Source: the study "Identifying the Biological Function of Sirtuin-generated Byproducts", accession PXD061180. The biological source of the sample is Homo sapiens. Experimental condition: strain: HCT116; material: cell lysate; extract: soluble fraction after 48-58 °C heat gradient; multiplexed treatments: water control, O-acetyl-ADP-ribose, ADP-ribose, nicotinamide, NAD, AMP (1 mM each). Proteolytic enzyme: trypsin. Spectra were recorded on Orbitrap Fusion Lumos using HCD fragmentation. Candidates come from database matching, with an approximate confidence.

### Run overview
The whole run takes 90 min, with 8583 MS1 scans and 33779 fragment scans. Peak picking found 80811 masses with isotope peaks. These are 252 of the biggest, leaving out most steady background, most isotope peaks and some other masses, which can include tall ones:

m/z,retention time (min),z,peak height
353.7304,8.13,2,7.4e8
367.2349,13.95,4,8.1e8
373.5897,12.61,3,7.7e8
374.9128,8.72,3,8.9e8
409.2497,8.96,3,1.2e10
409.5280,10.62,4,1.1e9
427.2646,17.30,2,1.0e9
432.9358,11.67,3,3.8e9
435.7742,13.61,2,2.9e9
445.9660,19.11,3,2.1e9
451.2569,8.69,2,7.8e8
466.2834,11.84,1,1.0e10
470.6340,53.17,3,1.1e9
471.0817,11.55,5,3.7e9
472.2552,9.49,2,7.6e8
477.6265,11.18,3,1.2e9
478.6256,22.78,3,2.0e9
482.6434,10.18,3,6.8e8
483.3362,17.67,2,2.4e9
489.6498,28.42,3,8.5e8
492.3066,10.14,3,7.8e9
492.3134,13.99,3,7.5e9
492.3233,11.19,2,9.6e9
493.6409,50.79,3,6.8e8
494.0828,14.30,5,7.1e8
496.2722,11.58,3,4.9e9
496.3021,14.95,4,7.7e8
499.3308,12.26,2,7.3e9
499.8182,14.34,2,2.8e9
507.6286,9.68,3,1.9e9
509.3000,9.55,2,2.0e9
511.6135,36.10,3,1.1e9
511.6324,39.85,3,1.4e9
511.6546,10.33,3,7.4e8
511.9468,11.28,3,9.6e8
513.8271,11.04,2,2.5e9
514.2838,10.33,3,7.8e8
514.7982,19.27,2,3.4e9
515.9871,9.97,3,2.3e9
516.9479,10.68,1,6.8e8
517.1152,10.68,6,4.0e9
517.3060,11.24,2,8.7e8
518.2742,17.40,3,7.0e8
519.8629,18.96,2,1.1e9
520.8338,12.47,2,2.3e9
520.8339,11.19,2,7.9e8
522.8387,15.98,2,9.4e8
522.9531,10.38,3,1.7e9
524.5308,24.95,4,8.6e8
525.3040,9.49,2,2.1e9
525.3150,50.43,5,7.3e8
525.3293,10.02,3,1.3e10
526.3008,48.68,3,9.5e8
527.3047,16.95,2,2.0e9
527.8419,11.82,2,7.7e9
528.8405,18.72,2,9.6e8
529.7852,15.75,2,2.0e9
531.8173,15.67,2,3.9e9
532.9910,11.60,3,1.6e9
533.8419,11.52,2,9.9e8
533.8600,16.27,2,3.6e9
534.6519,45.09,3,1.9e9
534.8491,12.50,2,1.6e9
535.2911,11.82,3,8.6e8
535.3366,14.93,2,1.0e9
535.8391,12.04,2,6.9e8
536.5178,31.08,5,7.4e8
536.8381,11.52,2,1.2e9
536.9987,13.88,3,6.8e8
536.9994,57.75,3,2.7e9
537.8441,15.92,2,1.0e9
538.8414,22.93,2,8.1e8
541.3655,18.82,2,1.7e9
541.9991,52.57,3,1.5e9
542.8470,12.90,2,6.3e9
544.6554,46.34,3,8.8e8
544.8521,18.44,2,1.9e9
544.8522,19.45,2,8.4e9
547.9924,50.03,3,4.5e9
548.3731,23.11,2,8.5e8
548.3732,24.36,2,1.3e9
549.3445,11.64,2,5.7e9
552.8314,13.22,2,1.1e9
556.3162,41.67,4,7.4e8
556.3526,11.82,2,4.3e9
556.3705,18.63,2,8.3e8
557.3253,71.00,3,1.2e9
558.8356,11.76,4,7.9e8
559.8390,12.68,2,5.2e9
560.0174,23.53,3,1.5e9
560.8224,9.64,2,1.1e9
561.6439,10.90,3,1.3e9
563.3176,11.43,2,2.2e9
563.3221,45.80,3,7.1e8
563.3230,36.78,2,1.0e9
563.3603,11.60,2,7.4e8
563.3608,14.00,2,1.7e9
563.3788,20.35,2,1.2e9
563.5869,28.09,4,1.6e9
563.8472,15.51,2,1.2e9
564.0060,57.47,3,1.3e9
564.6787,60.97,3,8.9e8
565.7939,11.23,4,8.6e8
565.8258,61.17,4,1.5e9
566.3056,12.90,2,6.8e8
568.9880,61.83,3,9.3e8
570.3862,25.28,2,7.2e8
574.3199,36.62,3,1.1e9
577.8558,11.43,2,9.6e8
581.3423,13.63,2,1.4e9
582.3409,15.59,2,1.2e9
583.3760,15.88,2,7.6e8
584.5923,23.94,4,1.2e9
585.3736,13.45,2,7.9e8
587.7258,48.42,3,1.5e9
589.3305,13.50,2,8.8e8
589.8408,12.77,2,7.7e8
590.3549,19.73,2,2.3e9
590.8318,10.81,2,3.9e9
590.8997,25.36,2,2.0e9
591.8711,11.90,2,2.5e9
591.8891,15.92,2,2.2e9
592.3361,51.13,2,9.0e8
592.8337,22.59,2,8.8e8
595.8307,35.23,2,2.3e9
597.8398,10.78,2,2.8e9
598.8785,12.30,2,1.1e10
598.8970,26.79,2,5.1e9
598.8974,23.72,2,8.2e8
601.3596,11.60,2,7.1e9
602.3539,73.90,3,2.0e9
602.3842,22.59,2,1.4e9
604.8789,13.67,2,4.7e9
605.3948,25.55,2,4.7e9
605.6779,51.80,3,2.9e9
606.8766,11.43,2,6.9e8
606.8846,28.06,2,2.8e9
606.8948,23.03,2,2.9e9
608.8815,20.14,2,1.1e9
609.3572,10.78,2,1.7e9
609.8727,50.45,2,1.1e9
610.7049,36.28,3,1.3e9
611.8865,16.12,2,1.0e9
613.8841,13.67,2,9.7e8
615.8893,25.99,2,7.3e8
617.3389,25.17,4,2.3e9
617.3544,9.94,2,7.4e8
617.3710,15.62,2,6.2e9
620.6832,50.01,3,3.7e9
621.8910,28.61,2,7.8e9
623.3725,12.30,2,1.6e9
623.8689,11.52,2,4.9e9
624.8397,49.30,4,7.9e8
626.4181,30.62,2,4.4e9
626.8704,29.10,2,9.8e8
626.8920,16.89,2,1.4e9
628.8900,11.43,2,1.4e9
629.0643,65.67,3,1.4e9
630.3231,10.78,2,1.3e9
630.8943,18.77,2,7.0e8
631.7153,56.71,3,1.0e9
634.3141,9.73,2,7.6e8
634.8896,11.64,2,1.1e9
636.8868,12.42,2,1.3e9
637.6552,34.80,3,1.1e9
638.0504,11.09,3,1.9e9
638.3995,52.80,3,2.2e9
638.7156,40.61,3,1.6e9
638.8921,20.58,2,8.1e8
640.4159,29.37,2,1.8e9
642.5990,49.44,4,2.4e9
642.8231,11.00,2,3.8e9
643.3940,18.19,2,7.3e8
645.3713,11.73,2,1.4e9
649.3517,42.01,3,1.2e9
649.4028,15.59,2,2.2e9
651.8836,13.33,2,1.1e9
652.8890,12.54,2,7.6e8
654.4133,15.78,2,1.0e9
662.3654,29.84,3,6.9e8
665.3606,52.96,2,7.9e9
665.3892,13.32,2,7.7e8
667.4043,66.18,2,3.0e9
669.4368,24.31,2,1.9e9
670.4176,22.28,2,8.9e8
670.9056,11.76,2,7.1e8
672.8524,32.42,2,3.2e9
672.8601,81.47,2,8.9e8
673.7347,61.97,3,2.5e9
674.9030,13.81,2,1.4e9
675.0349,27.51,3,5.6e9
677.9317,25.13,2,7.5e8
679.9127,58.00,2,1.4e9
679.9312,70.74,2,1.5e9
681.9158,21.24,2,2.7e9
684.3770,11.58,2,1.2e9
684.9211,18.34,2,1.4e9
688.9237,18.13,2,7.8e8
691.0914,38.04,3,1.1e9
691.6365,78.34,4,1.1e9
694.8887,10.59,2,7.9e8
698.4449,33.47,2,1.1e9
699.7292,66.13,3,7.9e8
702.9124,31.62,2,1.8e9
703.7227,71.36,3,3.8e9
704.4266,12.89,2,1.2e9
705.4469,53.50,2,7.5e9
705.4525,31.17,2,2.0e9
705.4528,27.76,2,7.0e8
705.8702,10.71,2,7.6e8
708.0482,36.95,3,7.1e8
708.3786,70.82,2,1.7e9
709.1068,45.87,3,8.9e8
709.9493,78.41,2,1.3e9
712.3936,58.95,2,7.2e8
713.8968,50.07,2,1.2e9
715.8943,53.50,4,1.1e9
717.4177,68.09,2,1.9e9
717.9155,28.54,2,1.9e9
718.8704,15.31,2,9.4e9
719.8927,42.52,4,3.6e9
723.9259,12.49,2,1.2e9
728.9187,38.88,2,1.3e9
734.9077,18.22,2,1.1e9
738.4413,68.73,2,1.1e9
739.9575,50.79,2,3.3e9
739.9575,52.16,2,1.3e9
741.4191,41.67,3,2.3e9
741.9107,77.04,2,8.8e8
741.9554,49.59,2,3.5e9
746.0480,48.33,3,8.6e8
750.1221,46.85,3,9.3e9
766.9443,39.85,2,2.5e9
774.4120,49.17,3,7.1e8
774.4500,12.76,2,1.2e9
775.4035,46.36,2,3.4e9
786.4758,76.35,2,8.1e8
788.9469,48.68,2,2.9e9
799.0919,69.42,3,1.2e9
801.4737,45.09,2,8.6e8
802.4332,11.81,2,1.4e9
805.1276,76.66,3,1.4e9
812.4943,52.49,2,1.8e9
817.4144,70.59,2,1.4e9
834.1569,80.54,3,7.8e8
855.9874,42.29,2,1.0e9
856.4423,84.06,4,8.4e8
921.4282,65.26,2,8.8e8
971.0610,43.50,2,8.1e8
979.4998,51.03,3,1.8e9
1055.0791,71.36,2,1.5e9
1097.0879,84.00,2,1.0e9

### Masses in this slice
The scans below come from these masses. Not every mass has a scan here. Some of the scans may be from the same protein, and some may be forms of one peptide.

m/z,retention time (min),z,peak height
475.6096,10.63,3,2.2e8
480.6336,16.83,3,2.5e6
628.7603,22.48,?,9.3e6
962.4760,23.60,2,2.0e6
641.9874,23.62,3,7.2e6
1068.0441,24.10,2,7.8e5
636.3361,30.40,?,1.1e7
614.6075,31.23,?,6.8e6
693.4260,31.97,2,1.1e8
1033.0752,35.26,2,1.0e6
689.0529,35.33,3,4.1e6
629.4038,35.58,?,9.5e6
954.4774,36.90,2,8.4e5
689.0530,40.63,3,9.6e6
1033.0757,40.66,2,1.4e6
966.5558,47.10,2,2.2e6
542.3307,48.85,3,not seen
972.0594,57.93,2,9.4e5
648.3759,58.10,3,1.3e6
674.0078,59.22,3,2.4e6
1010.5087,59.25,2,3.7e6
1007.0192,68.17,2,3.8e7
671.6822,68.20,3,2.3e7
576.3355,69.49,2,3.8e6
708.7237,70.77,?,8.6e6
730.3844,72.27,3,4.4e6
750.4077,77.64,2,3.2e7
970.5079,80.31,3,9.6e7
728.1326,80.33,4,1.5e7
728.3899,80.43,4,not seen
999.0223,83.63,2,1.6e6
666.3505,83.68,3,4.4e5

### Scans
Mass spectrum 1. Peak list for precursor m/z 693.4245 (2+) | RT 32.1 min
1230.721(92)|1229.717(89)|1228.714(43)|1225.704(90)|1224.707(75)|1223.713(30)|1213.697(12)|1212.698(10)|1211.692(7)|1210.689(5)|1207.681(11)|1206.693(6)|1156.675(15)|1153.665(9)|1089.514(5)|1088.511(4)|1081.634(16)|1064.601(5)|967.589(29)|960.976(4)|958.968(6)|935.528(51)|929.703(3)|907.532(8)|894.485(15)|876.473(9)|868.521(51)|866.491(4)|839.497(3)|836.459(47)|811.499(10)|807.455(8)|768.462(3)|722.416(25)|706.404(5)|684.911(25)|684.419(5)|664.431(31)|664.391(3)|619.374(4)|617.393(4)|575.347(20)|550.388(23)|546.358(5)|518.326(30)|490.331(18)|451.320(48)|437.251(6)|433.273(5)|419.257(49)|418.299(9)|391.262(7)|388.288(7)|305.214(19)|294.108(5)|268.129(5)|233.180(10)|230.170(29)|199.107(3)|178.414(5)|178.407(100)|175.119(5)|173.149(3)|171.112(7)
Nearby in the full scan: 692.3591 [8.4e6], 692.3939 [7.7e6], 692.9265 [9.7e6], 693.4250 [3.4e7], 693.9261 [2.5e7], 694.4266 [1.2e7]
Peak identities: 451.320 y1 +K[TMTpro]; 550.388 y2 +V; 664.431 y3 +N; 811.499 y4 +F; 868.521 y5 +G; 967.589 y6 +V; 419.257 b1 +[TMTpro]-N; 518.326 b2 +V; 575.347 b3 +G; 722.416 b4 +F; 836.459 b5 +N; 935.528 b6 +V; 391.262 a1; 490.331 a2; 907.532 a6; 684.419 parent-H2O++; 684.911 parent-NH3++; 305.214 intact tag
Proposed peptide: [TMTpro]-NVGFNVK[TMTpro]
Estimated confidence: near certain, 99%

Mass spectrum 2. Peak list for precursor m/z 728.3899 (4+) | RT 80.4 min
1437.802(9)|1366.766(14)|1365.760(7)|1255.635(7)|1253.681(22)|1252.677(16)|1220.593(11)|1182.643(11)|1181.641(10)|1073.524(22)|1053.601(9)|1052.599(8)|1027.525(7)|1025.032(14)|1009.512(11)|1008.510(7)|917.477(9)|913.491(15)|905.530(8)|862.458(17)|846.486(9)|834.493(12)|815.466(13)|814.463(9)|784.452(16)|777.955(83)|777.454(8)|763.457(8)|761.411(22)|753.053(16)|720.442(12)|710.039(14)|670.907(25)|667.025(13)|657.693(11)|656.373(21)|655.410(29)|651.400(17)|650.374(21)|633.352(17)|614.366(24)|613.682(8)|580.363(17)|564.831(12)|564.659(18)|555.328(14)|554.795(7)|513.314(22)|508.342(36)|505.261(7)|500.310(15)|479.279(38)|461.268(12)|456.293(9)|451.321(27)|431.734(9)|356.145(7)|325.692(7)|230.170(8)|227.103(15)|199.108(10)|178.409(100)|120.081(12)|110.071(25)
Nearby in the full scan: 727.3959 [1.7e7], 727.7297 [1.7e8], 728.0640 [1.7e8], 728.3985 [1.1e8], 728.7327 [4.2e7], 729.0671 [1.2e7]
Peak identities: 456.293 y4; 513.314 y5 +G; 650.374 y6 +H; 325.692 y6++; 763.457 y7 +L; 834.493 y8 +A; 905.530 y9 +A; 1052.599 y10 +F; 1181.641 y11 +E; 1252.677 y12 +A; 1365.760 y13 +L; 479.279 b2 +[TMTpro]-SS; 633.352 b4 +PG; 761.411 b5 +Q; 862.458 b6 +T; 461.268 b2-H2O; 356.145 internal-PEE; 110.071 H immonium; 120.081 F immonium; 1053.601 y10 isotope; 1182.643 y11 isotope; 1253.681 y12 isotope; 1366.766 y13 isotope
Proposed peptide: [TMTpro]-SSPGQTPEEGAQALAEFAALHGPALR as its M+1 isotope
Estimated confidence: very likely, 85%

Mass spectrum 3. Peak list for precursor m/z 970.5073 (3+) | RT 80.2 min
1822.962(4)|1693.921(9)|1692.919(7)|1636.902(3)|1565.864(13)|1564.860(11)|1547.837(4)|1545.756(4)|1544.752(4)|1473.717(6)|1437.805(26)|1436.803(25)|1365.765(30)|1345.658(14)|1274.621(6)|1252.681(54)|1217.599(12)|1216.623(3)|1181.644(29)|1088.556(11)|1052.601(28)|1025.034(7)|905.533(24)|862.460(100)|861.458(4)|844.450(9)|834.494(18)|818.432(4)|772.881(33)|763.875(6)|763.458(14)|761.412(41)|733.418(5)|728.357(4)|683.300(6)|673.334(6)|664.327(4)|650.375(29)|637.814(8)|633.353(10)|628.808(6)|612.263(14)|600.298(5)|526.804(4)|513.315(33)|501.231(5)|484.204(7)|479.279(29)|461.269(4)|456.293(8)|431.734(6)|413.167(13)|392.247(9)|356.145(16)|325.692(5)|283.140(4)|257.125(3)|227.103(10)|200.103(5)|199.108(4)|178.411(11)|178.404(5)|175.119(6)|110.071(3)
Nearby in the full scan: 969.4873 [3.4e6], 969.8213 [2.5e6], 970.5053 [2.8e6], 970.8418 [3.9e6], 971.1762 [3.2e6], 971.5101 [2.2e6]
Peak identities: 175.119 y1 +R; 456.293 y4 +PAL; 513.315 y5 +G; 650.375 y6 +H; 325.692 y6++; 763.458 y7 +L; 834.494 y8 +A; 905.533 y9 +A; 1052.601 y10 +F; 526.804 y10++; 1181.644 y11 +E; 1252.681 y12 +A; 1365.765 y13 +L; 1436.803 y14 +A; 1564.860 y15 +Q; 1692.919 y17 +GA; 392.247 b1 +[TMTpro]-S; 479.279 b2 +S; 633.353 b4 +PG; 761.412 b5 +Q; 862.460 b6 +T; 1088.556 b8 +PE; 1217.599 b9 +E; 1274.621 b10 +G; 1345.658 b11 +A; 1473.717 b12 +Q; 1544.752 b13 +A; 1547.837 y15-NH3; 461.269 b2-H2O; 844.450 b6-H2O; 733.418 a5; 199.108 internal-TP; 200.103 internal-AQ; 227.103 internal-PE; 257.125 internal-GAQ; 283.140 internal-PGQ; 356.145 internal-PEE; 413.167 internal-PEEG; 484.204 internal-PEEGA; 612.263 internal-PEEGAQ; 110.071 H immonium; 1437.805 y14 isotope; 1545.756 b13 isotope; 1565.864 y15 isotope; 1693.921 y17 isotope
Proposed peptide: [TMTpro]-SSPGQTPEEGAQALAEFAALHGPALR
Estimated confidence: near certain, 99%

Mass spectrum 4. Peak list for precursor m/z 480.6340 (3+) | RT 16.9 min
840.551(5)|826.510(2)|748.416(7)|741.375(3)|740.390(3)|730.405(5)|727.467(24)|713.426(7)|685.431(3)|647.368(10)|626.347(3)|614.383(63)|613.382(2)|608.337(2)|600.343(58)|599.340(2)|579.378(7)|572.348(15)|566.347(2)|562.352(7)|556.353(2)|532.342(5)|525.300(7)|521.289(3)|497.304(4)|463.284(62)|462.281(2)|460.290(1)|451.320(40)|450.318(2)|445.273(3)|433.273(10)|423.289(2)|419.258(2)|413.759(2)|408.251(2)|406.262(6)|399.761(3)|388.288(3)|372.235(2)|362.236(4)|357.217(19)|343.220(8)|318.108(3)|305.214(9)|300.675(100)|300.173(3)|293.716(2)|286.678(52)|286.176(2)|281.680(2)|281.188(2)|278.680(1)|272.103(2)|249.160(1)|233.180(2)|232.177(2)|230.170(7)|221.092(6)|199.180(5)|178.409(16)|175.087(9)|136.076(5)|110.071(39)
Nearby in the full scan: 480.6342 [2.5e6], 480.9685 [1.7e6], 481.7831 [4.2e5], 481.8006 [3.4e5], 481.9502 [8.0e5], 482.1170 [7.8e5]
Peak identities: 451.320 y1 +K[TMTpro]; 614.383 y2 +Y; 727.467 y3 +I; 840.551 y4 +L; 406.262 b1 +[TMTpro]-T; 463.284 b2 +G; 600.343 b3 +H; 300.675 b3++; 713.426 b4 +L; 357.217 b4++; 826.510 b5 +I; 413.759 b5++; 445.273 b2-H2O; 572.348 a3; 685.431 a4; 110.071 H immonium; 136.076 Y immonium; 305.214 intact tag
Proposed peptide: [TMTpro]-TGHLIYK[TMTpro]
Estimated confidence: near certain, 99%

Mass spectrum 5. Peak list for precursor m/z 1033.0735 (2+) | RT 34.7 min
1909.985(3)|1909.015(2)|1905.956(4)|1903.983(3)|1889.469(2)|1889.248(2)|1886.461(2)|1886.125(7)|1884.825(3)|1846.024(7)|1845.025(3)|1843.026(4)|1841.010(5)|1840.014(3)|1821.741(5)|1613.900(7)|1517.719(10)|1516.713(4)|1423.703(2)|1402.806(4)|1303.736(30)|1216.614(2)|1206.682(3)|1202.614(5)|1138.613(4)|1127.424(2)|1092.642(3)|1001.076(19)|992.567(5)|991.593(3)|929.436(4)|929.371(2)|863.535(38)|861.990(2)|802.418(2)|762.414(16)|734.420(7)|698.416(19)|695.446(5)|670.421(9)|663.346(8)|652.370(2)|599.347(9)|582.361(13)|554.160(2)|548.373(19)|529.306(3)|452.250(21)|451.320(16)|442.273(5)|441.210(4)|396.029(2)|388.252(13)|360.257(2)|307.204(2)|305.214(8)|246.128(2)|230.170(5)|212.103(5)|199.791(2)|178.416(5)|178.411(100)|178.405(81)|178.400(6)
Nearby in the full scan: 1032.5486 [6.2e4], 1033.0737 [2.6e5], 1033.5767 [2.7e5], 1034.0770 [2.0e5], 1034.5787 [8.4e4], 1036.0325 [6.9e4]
Peak identities: 451.320 y1 +K[TMTpro]; 582.361 y2 +M; 695.446 y3 +I; 863.535 y5 +PA; 991.593 y6 +Q; 1092.642 y7 +T; 1206.682 y8 +N; 1303.736 y9 +P; 652.370 y9++; 1402.806 y10 +V; 1613.900 y12 +PN; 452.250 b1 +[TMTpro]-M[Oxidation]; 663.346 b3 +PN; 762.414 b4 +V; 1202.614 b8; 599.347 b3-CH4SO; 698.416 b4-CH4SO; 1138.613 b8-CH4SO; 734.420 a4; 1001.076 parent-CH4SO++; 441.210 internal-PNTQ; 305.214 intact tag
Proposed peptide: [TMTpro]-M[Oxidation]PNVPNTQPAIMK[TMTpro]
Estimated confidence: near certain, 99%

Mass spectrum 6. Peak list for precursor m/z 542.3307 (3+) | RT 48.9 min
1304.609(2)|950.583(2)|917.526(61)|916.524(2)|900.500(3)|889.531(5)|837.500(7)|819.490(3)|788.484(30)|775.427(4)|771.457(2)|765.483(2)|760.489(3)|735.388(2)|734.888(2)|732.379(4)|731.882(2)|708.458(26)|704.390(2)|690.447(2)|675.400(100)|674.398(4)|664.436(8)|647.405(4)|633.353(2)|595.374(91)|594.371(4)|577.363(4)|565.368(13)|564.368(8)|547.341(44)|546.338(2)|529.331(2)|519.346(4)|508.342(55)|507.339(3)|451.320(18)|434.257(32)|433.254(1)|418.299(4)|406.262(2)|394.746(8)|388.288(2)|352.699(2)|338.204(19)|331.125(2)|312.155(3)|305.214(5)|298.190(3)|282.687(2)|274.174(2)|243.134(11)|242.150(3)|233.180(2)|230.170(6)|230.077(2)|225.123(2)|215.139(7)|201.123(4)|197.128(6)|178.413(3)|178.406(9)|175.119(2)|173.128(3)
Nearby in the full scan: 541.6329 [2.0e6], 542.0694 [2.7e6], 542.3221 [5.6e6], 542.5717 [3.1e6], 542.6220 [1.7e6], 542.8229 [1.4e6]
Peak identities: 451.320 y1 +K[TMTpro]; 508.342 y2 +G; 595.374 y3 +S; 298.190 y3++; 708.458 y4 +I; 837.500 y5 +E; 950.583 y6 +L; 434.257 b1 +[TMTpro]-E; 547.341 b2 +I; 675.400 b3 +Q; 788.484 b4 +L; 917.526 b5 +E; 577.363 y3-H2O; 690.447 y4-H2O; 819.490 y5-H2O; 529.331 b2-H2O; 771.457 b4-NH3; 900.500 b5-NH3; 406.262 a1; 519.346 a2; 647.405 a3; 760.489 a4; 889.531 a5; 173.128 internal-IS-CO; 201.123 internal-IS; 215.139 internal-LE-CO; 225.123 internal-LE-H2O; 242.150 internal-IQ; 243.134 internal-LE; 305.214 intact tag
Proposed peptide: [TMTpro]-EIQLEISGK[TMTpro]
Estimated confidence: near certain, 99%

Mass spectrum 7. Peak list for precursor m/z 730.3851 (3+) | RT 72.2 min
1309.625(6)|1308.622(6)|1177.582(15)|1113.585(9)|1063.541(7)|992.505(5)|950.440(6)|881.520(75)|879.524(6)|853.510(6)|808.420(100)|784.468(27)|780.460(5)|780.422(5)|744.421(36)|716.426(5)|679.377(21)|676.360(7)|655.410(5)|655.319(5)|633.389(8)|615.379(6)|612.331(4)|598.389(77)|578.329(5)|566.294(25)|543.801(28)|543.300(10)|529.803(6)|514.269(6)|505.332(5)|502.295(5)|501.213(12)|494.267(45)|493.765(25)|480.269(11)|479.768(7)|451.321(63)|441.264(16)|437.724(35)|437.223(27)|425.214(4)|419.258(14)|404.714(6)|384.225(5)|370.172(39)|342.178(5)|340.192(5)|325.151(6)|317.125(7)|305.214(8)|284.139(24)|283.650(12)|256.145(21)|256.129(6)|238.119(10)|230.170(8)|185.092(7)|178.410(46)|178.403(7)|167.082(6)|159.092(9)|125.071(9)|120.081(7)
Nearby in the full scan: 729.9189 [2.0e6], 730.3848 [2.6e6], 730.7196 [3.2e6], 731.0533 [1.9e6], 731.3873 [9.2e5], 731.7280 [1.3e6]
Peak identities: 451.321 y1 +K[TMTpro]; 598.389 y2 +F; 784.468 y3 +W; 881.520 y4 +P; 441.264 y4++; 419.258 b1 +[TMTpro]-N; 566.294 b2 +M[Oxidation]; 679.377 b3 +L; 808.420 b4 +E; 992.505 b6 +PS; 1063.541 b7 +A; 1177.582 b8 +N; 1308.622 b9 +M; 384.225 y3-NH3++; 502.295 b2-CH4SO; 615.379 b3-CH4SO; 744.421 b4-CH4SO; 1113.585 b8-CH4SO; 780.422 a4; 167.082 internal-PS-H2O; 185.092 internal-PS; 238.119 internal-PSA-H2O; 256.129 internal-PSA; 256.145 internal-PW-CO; 284.139 internal-PW; 370.172 internal-PSAN; 501.213 internal-PSANM; 120.081 F immonium; 159.092 W immonium; 305.214 intact tag; 1309.625 b9 isotope
Proposed peptide: [TMTpro]-NM[Oxidation]LEPSANMPWFK[TMTpro]
Estimated confidence: near certain, 99%

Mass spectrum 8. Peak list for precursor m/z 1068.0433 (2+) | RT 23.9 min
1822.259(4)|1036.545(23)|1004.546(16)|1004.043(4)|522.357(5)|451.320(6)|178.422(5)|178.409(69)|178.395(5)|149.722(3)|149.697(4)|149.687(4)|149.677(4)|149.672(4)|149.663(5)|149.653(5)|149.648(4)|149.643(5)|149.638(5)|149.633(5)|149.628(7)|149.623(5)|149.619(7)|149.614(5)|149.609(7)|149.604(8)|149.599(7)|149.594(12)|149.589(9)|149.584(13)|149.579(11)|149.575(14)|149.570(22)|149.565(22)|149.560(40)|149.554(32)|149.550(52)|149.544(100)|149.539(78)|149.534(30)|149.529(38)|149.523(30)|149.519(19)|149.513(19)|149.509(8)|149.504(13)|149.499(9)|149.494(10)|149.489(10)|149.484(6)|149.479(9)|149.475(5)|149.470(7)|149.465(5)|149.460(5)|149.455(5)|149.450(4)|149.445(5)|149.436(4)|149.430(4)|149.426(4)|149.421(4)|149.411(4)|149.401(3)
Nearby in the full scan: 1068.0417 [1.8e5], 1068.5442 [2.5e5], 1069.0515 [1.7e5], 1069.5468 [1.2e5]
Peak identities: no assignments
Proposed peptide: not identified

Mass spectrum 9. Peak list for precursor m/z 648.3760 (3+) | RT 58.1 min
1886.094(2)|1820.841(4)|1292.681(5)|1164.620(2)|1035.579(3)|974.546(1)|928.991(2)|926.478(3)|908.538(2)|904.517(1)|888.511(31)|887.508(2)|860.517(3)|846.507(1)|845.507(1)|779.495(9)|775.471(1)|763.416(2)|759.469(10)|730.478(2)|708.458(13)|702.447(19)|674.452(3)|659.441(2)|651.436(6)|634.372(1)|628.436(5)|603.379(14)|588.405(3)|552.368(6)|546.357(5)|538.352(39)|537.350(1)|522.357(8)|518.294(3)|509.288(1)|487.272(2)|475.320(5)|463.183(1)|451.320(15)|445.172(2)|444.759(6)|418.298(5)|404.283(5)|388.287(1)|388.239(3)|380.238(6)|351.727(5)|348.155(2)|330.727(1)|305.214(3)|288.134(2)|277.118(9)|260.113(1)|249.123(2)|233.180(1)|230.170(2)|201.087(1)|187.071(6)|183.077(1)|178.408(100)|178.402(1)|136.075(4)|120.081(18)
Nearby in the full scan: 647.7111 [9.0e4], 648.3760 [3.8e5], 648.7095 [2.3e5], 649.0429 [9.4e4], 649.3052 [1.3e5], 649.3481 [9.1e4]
Peak identities: 451.320 y1 +K[TMTpro]; 538.352 y2 +S; 651.436 y3 +I; 708.458 y4 +G; 779.495 y5 +A; 908.538 y6 +E; 404.283 b1 +[TMTpro]-V; 475.320 b2 +A; 546.357 b3 +A; 603.379 b4 +G; 702.447 b5 +V; 759.469 b6 +G; 888.511 b7 +E; 1035.579 b8 +F; 1164.620 b9 +E; 1292.681 b11 +AG; 674.452 a5; 860.517 a7; 183.077 internal-EA-H2O; 187.071 internal-GE; 201.087 internal-EA; 249.123 internal-EF-CO; 277.118 internal-EF; 348.155 internal-FEA; 463.183 internal-GEFE; 120.081 F immonium; 305.214 intact tag
Proposed peptide: [TMTpro]-VAAGVGEFEAGISK[TMTpro]
Estimated confidence: near certain, 99%

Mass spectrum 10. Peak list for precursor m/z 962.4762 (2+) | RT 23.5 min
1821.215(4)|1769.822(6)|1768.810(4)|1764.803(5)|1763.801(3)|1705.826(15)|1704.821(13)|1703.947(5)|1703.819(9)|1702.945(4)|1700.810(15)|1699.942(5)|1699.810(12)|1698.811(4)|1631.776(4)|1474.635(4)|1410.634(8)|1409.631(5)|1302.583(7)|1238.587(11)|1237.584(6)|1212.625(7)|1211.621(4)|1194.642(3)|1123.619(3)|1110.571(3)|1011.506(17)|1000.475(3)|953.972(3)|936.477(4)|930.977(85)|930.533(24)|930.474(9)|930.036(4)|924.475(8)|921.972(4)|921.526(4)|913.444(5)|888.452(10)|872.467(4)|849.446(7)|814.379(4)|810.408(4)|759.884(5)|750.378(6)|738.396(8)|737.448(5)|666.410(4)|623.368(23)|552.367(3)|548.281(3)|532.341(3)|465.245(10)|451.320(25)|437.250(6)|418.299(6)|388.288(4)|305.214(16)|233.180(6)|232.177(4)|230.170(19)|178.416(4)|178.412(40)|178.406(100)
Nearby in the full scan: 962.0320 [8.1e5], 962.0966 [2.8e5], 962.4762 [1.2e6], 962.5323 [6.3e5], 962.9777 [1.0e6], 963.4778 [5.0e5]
Peak identities: 451.320 y1 +K[TMTpro]; 623.368 y3 +GD; 738.396 y4 +D; 924.475 y5 +W; 1011.506 y6 +S; 1110.571 y7 +V; 1211.621 y8 +T; 465.245 b1 +[TMTpro]-C[Carbamidomethyl]; 814.379 b4 +M[Oxidation]TT; 913.444 b5 +V; 1000.475 b6 +S; 548.281 b2-CH4SO; 750.378 b4-CH4SO; 849.446 b5-CH4SO; 936.477 b6-CH4SO; 1237.584 b8-CH4SO; 1409.631 b10-CH4SO; 437.250 a1; 930.474 parent-CH4SO++; 305.214 intact tag
Proposed peptide: [TMTpro]-C[Carbamidomethyl]M[Oxidation]TTVSWDGDK[TMTpro]
Estimated confidence: near certain, 99%

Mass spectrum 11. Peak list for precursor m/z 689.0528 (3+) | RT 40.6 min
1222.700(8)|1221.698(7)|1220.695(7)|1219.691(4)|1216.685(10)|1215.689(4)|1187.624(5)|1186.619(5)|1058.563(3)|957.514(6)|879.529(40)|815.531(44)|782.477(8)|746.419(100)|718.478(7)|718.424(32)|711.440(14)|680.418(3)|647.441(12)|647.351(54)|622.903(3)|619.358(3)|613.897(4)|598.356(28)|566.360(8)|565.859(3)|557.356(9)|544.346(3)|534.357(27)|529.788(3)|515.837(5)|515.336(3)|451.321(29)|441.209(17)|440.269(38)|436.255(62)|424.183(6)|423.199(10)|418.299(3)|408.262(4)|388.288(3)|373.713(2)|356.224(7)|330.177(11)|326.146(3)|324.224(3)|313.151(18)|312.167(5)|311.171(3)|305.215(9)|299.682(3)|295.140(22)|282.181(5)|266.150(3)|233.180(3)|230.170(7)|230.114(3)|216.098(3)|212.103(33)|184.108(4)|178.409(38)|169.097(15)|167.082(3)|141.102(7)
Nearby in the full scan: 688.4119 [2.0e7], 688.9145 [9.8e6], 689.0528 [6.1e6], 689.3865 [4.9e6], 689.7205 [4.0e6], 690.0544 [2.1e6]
Peak identities: 451.321 y1 +K[TMTpro]; 598.356 y2 +M[Oxidation]; 299.682 y2++; 711.440 y3 +I; 356.224 y3++; 782.477 y4 +A; 879.529 y5 +P; 440.269 y5++; 436.255 b1 +[TMTpro]-M; 647.351 b3 +PN; 746.419 b4 +V; 957.514 b6 +PN; 1058.563 b7 +T; 1186.619 b8 +Q; 534.357 y2-CH4SO; 647.441 y3-CH4SO; 324.224 y3-CH4SO++; 718.478 y4-CH4SO; 815.531 y5-CH4SO; 408.262 a1; 619.358 a3; 718.424 a4; 141.102 internal-PA-CO; 169.097 internal-PA; 184.108 internal-PN-CO; 212.103 internal-PN; 216.098 internal-NT; 230.114 internal-TQ; 282.181 internal-PAI; 295.140 internal-PNT-H2O; 311.171 internal-PNV; 313.151 internal-PNT; 441.209 internal-PNTQ; 305.215 intact tag; 1187.624 b8 isotope
Proposed peptide: [TMTpro]-MPNVPNTQPAIM[Oxidation]K[TMTpro]
Estimated confidence: near certain, 99%

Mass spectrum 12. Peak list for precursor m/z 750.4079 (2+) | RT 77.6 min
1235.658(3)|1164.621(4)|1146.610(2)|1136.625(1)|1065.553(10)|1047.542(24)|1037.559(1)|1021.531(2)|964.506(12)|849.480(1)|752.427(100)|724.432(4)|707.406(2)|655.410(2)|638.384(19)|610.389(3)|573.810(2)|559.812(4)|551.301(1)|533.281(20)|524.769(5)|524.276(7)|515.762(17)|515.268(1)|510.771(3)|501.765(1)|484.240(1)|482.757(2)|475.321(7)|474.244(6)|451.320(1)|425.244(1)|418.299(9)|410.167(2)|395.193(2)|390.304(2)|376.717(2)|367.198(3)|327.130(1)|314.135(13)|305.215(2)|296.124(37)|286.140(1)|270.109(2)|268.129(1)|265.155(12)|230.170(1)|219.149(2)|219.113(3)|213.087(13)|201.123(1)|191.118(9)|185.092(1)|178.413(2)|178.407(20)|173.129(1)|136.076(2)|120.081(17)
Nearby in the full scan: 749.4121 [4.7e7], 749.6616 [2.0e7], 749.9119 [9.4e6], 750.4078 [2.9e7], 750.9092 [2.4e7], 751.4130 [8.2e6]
Peak identities: 265.155 y2 +FV; 418.299 b1 +[TMTpro]-I; 475.321 b2 +G; 638.384 b3 +Y; 752.427 b4 +N; 849.480 b5 +P; 964.506 b6 +D; 1065.553 b7 +T; 1164.621 b8 +V; 1235.658 b9 +A; 1047.542 b7-H2O; 1146.610 b8-H2O; 390.304 a1; 610.389 a3; 724.432 a4; 1037.559 a7; 1136.625 a8; 173.129 internal-TV-CO; 185.092 internal-PD-CO; 191.118 internal-AF-CO; 201.123 internal-TV; 213.087 internal-PD; 219.113 internal-AF; 296.124 internal-PDT-H2O; 314.135 internal-PDT; 327.130 internal-NPD; 484.240 internal-PDTVA; 120.081 F immonium; 136.076 Y immonium; 305.215 intact tag
Proposed peptide: [TMTpro]-IGYNPDTVAFV
Estimated confidence: near certain, 99%

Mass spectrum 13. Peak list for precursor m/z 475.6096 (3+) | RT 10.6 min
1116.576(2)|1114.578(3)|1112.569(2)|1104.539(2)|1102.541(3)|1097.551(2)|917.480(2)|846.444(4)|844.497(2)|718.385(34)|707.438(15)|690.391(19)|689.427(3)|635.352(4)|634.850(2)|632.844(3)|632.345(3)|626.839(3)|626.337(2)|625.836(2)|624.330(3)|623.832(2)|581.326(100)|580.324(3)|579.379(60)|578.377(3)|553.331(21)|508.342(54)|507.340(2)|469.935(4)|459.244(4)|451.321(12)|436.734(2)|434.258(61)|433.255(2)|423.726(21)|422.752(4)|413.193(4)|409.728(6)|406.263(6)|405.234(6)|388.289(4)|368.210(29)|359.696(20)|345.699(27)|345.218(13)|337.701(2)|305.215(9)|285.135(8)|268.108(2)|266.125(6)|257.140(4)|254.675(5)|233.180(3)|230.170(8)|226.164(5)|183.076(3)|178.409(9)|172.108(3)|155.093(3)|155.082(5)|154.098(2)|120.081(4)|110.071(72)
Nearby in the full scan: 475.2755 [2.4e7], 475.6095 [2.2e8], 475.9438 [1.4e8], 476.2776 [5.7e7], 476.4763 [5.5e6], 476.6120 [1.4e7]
Peak identities: 451.321 y1 +K[TMTpro]; 226.164 y1++; 508.342 y2 +G; 254.675 y2++; 579.379 y3 +A; 707.438 y4 +Q; 844.497 y5 +H; 422.752 y5++; 434.258 b1 +[TMTpro]-E; 581.326 b2 +F; 718.385 b3 +H; 359.696 b3++; 846.444 b4 +Q; 423.726 b4++; 917.480 b5 +A; 459.244 b5++; 689.427 y4-H2O; 406.263 a1; 553.331 a2; 690.391 a3; 469.935 parent-NH3+++; 257.140 internal-FH-CO; 266.125 internal-HQ; 285.135 internal-FH; 413.193 internal-FHQ; 110.071 H immonium; 120.081 F immonium; 305.215 intact tag
Proposed peptide: [TMTpro]-EFHQAGK[TMTpro]
Estimated confidence: near certain, 99%

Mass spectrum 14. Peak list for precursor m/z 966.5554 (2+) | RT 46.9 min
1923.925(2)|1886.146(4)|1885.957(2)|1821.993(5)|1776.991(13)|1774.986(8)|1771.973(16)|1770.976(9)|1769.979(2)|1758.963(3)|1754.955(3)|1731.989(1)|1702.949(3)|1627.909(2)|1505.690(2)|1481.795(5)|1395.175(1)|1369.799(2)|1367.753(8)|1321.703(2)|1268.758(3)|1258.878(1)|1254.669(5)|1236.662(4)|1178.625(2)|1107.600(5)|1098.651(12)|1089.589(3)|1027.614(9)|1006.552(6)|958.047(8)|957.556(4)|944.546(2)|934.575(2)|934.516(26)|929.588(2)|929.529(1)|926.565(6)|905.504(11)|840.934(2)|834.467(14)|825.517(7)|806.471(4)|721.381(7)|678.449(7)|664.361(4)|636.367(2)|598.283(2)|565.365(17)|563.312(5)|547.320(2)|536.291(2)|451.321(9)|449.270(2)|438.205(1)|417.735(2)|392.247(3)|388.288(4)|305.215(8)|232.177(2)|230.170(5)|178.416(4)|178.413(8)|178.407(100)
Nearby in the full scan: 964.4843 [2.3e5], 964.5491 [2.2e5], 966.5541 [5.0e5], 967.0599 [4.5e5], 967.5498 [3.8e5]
Peak identities: 451.321 y1 +K[TMTpro]; 565.365 y2 +N; 678.449 y3 +I; 825.517 y4 +F; 926.565 y5 +T; 1027.614 y6 +T; 1098.651 y7 +A; 1268.758 y9 +GI; 1369.799 y10 +T; 392.247 b1 +[TMTpro]-S; 449.270 b2 +G; 563.312 b3 +N; 664.361 b4 +T; 721.381 b5 +G; 834.467 b6 +I; 905.504 b7 +A; 1006.552 b8 +T; 1107.600 b9 +T; 1254.669 b10 +F; 1367.753 b11 +I; 1481.795 b12 +N; 1089.589 b9-H2O; 1236.662 b10-H2O; 636.367 a4; 806.471 a6; 957.556 parent-H2O++; 958.047 parent-NH3++; 305.215 intact tag
Proposed peptide: [TMTpro]-SGNTGIATTFINK[TMTpro]
Estimated confidence: near certain, 99%

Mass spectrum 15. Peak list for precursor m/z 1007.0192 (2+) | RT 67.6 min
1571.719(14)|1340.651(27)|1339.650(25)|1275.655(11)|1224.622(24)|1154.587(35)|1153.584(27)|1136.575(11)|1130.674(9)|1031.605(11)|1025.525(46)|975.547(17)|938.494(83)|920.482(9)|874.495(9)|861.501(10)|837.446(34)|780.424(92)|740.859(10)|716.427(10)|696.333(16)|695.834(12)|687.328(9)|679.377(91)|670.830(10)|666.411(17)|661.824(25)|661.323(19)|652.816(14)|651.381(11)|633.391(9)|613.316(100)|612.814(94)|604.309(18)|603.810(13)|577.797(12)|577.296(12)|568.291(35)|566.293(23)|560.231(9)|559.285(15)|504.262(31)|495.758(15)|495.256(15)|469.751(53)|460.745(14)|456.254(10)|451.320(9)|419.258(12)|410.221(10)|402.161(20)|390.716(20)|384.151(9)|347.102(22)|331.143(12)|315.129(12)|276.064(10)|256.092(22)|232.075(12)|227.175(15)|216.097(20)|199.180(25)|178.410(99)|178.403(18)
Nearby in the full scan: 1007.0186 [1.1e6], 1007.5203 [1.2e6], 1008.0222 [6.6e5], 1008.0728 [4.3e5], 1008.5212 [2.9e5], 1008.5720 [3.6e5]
Peak identities: 419.258 b1 +[TMTpro]-N; 566.293 b2 +M[Oxidation]; 679.377 b3 +I; 780.424 b4 +T; 837.446 b5 +G; 938.494 b6 +T; 1025.525 b7 +S; 1153.584 b8 +Q; 1224.622 b9 +A; 1339.650 b10 +D; 716.427 b4-CH4SO; 874.495 b6-CH4SO; 920.482 b6-H2O; 1275.655 b10-CH4SO; 651.381 a3; 315.129 internal-QAD; 331.143 internal-C[Carbamidomethyl]AV; 347.102 internal-ADC[Carbamidomethyl]; 402.161 internal-SQAD; 1154.587 b8 isotope; 1340.651 b10 isotope
Proposed peptide: [TMTpro]-NM[Oxidation]ITGTSQADC[Carbamidomethyl]AVLIV
Estimated confidence: near certain, 99%

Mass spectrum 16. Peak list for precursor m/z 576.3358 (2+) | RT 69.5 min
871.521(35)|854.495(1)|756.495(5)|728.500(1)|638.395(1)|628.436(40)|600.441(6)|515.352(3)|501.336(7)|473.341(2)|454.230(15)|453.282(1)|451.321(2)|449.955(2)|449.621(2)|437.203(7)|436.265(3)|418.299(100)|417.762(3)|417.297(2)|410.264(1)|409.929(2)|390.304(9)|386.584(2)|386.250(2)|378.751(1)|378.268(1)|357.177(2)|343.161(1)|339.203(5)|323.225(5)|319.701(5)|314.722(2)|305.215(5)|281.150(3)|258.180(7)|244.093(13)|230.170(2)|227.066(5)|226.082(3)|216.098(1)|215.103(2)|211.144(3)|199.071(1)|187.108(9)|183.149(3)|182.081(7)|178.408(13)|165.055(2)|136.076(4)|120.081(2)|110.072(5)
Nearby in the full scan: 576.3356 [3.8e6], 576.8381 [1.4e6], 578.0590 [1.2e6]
Peak identities: 182.081 y1 +Y; 281.150 y2 +V; 418.299 b1 +[TMTpro]-L; 515.352 b2 +P; 628.436 b3 +L; 756.495 b4 +Q; 871.521 b5 +D; 854.495 b5-NH3; 390.304 a1; 600.441 a3; 728.500 a4; 183.149 internal-PL-CO; 187.108 internal-DV-CO; 211.144 internal-PL; 215.103 internal-DV; 216.098 internal-QD-CO; 244.093 internal-QD; 339.203 internal-PLQ; 343.161 internal-QDV; 357.177 internal-LQD; 454.230 internal-PLQD; 136.076 Y immonium; 305.215 intact tag
Proposed peptide: [TMTpro]-LPLQDVY
Estimated confidence: near certain, 99%

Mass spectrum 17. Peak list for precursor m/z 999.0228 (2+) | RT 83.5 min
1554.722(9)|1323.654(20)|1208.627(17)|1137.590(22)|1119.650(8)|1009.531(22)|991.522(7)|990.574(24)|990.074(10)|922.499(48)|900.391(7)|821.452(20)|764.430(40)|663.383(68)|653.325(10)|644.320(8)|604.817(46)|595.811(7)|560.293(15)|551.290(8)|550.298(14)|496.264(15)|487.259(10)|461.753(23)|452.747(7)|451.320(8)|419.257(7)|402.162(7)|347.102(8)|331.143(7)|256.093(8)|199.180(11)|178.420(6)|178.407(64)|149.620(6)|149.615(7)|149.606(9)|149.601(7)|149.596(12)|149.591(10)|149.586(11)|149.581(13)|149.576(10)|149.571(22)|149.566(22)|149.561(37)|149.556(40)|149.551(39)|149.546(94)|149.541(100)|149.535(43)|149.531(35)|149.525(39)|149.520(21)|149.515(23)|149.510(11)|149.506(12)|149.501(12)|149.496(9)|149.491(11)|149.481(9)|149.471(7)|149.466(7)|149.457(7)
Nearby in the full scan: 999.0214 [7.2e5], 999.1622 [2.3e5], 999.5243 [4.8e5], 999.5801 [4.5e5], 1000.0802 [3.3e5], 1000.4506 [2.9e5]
Against scan 15, this peptide measures about 15.99 Da lighter. Recurring here: that scan's b1. Moved by the same mass: scan 15's b2 to 550.298, b3 to 663.383, b4 to 764.430, b5 to 821.452, b6 to 922.499.
Peak identities: 419.257 b1 +[TMTpro]-N; 550.298 b2 +M; 663.383 b3 +I; 764.430 b4 +T; 821.452 b5 +G; 922.499 b6 +T; 1009.531 b7 +S; 1137.590 b8 +Q; 1208.627 b9 +A; 1323.654 b10 +D; 1554.722 b12 +C[Carbamidomethyl]A; 991.522 b7-H2O; 331.143 internal-C[Carbamidomethyl]AV; 347.102 internal-ADC[Carbamidomethyl]; 402.162 internal-SQAD
Proposed peptide: [TMTpro]-NMITGTSQADC[Carbamidomethyl]AVLIV
Estimated confidence: near certain, 99%

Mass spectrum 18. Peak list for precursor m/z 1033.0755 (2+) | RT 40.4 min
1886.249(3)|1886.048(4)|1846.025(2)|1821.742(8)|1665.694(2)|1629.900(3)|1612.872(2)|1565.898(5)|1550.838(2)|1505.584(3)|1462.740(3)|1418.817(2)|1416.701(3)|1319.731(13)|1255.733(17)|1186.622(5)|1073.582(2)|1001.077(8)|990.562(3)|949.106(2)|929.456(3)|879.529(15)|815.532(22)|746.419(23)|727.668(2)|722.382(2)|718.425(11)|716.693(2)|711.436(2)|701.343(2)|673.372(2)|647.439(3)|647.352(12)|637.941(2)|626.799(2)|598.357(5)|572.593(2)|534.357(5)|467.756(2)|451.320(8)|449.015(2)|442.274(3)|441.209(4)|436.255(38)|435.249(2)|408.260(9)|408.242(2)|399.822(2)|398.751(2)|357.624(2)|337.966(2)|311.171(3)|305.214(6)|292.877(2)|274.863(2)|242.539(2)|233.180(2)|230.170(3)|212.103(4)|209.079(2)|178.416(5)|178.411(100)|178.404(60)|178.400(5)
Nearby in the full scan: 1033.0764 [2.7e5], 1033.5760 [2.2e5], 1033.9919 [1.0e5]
The same neutral mass as scan 11, in a different charge state and at about the same time. Shared peaks include scan 11's b1, b3, b4, b8, y1, y2, y3 and y5.
Peak identities: 451.320 y1 +K[TMTpro]; 598.357 y2 +M[Oxidation]; 711.436 y3 +I; 879.529 y5 +PA; 1319.731 y9; 1629.900 y12 +PNV; 436.255 b1 +[TMTpro]-M; 647.352 b3 +PN; 746.419 b4 +V; 1186.622 b8; 534.357 y2-CH4SO; 647.439 y3-CH4SO; 815.532 y5-CH4SO; 990.562 y6-NH3; 1255.733 y9-CH4SO; 1565.898 y12-CH4SO; 1612.872 y12-NH3; 1550.838 b12-CH4SO; 408.260 a1; 718.425 a4; 1001.077 parent-CH4SO++; 311.171 internal-PNV; 441.209 internal-PNTQ; 305.214 intact tag
Proposed peptide: [TMTpro]-MPNVPNTQPAIM[Oxidation]K[TMTpro]
Estimated confidence: near certain, 99%

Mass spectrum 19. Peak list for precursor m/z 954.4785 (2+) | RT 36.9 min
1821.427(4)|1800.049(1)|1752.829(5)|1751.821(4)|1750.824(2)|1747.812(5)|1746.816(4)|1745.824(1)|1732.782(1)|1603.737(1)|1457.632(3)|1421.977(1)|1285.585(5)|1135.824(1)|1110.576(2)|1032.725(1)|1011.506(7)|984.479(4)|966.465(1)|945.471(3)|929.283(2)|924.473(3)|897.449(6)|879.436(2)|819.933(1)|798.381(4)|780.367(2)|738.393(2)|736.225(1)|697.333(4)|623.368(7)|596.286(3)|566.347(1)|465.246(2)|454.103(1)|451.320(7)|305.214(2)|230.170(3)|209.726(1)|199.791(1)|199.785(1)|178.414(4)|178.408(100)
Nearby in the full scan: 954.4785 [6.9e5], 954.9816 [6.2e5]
Compared with scan 10, this peptide measures about 16.00 Da lighter. Recurring here: that scan's b1, y1, y3, y4, y5, y6 and y7. Shifted by that mass: that scan's b4 to 798.381, b5 to 897.449, b6 to 984.479.
Peak identities: 451.320 y1 +K[TMTpro]; 566.347 y2 +D; 623.368 y3 +G; 738.393 y4 +D; 924.473 y5 +W; 1011.506 y6 +S; 1110.576 y7 +V; 465.246 b1 +[TMTpro]-C[Carbamidomethyl]; 596.286 b2 +M; 697.333 b3 +T; 798.381 b4 +T; 897.449 b5 +V; 984.479 b6 +S; 1285.585 b8 +WD; 1457.632 b10 +GD; 780.367 b4-H2O; 879.436 b5-H2O; 966.465 b6-H2O; 945.471 parent-H2O++; 305.214 intact tag
Proposed peptide: [TMTpro]-C[Carbamidomethyl]MTTVSWDGDK[TMTpro]
Estimated confidence: near certain, 99%

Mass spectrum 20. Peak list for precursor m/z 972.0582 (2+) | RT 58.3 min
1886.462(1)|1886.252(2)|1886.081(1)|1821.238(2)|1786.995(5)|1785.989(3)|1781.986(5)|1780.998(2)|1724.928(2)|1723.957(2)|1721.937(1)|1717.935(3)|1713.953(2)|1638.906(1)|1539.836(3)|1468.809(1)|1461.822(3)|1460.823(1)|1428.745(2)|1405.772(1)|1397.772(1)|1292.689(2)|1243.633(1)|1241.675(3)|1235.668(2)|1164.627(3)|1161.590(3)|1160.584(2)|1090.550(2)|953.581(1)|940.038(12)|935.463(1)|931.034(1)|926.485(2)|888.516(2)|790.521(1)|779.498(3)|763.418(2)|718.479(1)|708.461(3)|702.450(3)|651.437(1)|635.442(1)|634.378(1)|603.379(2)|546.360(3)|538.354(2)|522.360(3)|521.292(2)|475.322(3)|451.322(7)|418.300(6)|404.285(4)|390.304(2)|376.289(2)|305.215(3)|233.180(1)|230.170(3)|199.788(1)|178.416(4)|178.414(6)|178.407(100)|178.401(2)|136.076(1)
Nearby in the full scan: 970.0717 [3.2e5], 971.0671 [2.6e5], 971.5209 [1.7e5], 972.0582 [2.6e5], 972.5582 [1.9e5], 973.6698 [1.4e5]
Same neutral mass as scan 9, at another charge and at about the same time. Recurring here: that scan's b7, b9, b11, y1, y2, y3, y4 and y5.
Peak identities: 451.322 y1 +K[TMTpro]; 538.354 y2 +S; 651.437 y3 +I; 708.461 y4 +G; 779.498 y5 +A; 1241.675 y9; 1397.772 y11 +GV; 1468.809 y12 +A; 1539.836 y13 +A; 404.285 b1 +[TMTpro]-V; 475.322 b2 +A; 546.360 b3 +A; 603.379 b4 +G; 702.450 b5 +V; 888.516 b7 +GE; 1164.627 b9 +FE; 1235.668 b10 +A; 1292.689 b11 +G; 1405.772 b12 +I; 376.289 a1; 305.215 intact tag
Proposed peptide: [TMTpro]-VAAGVGEFEAGISK[TMTpro]
Estimated confidence: near certain, 99%

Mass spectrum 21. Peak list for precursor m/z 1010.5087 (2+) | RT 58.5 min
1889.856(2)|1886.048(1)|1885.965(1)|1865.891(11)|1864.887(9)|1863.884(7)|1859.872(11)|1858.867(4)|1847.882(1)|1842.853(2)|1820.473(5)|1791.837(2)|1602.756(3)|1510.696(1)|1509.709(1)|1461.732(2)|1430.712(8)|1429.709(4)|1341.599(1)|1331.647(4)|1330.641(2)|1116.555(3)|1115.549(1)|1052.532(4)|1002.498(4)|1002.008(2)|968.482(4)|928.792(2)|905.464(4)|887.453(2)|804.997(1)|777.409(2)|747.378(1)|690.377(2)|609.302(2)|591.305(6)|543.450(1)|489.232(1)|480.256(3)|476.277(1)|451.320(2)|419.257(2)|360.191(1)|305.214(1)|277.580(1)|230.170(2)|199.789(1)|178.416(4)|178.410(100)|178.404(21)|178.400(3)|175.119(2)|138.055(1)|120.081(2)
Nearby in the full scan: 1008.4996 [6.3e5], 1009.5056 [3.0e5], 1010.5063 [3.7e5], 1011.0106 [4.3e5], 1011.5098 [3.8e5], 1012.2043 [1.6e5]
Peak identities: 175.119 y1 +R; 480.256 y4 +FTG; 609.302 y5 +E; 968.482 y8 +PYV; 1115.549 y9 +F; 1330.641 y11 +SQ; 1429.709 y12 +V; 419.257 b1 +[TMTpro]-N; 476.277 b2 +G; 591.305 b3 +D; 690.377 b4 +V; 777.409 b5 +S; 905.464 b6 +Q; 1052.532 b7 +F; 887.453 b6-H2O; 120.081 F immonium; 305.214 intact tag
Proposed peptide: [TMTpro]-NGDVSQFPYVEFTGR
Estimated confidence: near certain, 99%

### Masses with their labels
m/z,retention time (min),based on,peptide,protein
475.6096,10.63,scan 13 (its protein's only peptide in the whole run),[TMTpro]-EFHQAGK[TMTpro],GATD3 (rests on one peptide)
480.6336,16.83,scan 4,[TMTpro]-TGHLIYK[TMTpro],EEF1A1 (or a close relative)
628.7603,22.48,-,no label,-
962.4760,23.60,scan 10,[TMTpro]-C[Carbamidomethyl]M[Oxidation]TTVSWDGDK[TMTpro],RBP1
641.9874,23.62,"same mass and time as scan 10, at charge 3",[TMTpro]-C[Carbamidomethyl]M[Oxidation]TTVSWDGDK[TMTpro],RBP1
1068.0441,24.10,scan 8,no label,-
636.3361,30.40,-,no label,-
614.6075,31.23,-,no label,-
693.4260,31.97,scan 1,[TMTpro]-NVGFNVK[TMTpro],EEF1A1 (or a close relative)
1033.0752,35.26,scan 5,[TMTpro]-M[Oxidation]PNVPNTQPAIMK[TMTpro],SCAMP1
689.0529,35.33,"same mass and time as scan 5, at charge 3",[TMTpro]-M[Oxidation]PNVPNTQPAIMK[TMTpro],SCAMP1
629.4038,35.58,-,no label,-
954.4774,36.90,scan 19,[TMTpro]-C[Carbamidomethyl]MTTVSWDGDK[TMTpro],RBP1
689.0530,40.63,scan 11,[TMTpro]-MPNVPNTQPAIM[Oxidation]K[TMTpro],SCAMP1
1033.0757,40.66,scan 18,[TMTpro]-MPNVPNTQPAIM[Oxidation]K[TMTpro],SCAMP1
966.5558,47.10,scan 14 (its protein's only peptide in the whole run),[TMTpro]-SGNTGIATTFINK[TMTpro],DDX41 (rests on one peptide)
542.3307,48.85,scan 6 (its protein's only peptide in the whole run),[TMTpro]-EIQLEISGK[TMTpro],NOC2L (rests on one peptide)
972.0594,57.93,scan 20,[TMTpro]-VAAGVGEFEAGISK[TMTpro],EEF1A1 (or a close relative)
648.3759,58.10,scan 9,[TMTpro]-VAAGVGEFEAGISK[TMTpro],EEF1A1 (or a close relative)
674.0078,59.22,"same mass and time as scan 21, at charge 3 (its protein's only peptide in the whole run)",[TMTpro]-NGDVSQFPYVEFTGR,TMEM106B (rests on one peptide)
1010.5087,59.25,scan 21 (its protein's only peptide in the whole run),[TMTpro]-NGDVSQFPYVEFTGR,TMEM106B (rests on one peptide)
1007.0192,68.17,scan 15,[TMTpro]-NM[Oxidation]ITGTSQADC[Carbamidomethyl]AVLIV,EEF1A1 (or a close relative)
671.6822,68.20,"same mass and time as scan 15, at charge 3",[TMTpro]-NM[Oxidation]ITGTSQADC[Carbamidomethyl]AVLIV,EEF1A1 (or a close relative)
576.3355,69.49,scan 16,[TMTpro]-LPLQDVY,EEF1A1 (or a close relative)
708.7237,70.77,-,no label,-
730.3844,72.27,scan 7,[TMTpro]-NM[Oxidation]LEPSANMPWFK[TMTpro],EEF1A1 (or a close relative)
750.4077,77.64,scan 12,[TMTpro]-IGYNPDTVAFV,EEF1A1 (or a close relative)
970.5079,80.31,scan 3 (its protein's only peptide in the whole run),[TMTpro]-SSPGQTPEEGAQALAEFAALHGPALR,TTLL12 (rests on one peptide)
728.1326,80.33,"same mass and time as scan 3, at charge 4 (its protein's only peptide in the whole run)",[TMTpro]-SSPGQTPEEGAQALAEFAALHGPALR,TTLL12 (rests on one peptide)
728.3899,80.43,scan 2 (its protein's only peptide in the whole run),[TMTpro]-SSPGQTPEEGAQALAEFAALHGPALR as its M+1 isotope,TTLL12 (rests on one peptide)
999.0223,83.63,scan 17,[TMTpro]-NMITGTSQADC[Carbamidomethyl]AVLIV,EEF1A1 (or a close relative)
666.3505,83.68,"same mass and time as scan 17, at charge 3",[TMTpro]-NMITGTSQADC[Carbamidomethyl]AVLIV,EEF1A1 (or a close relative)

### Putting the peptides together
- Scans 1, 4, 7, 9, 12, 15, 16, 17 and 20: 7 peptides of Elongation factor 1-alpha 1 (EEF1A1, P68104). These scans cover residues 24-30, 101-129, 181-191, 200-212, 248-254 and 307-313 of its 462 residues. Each could also come from a close relative.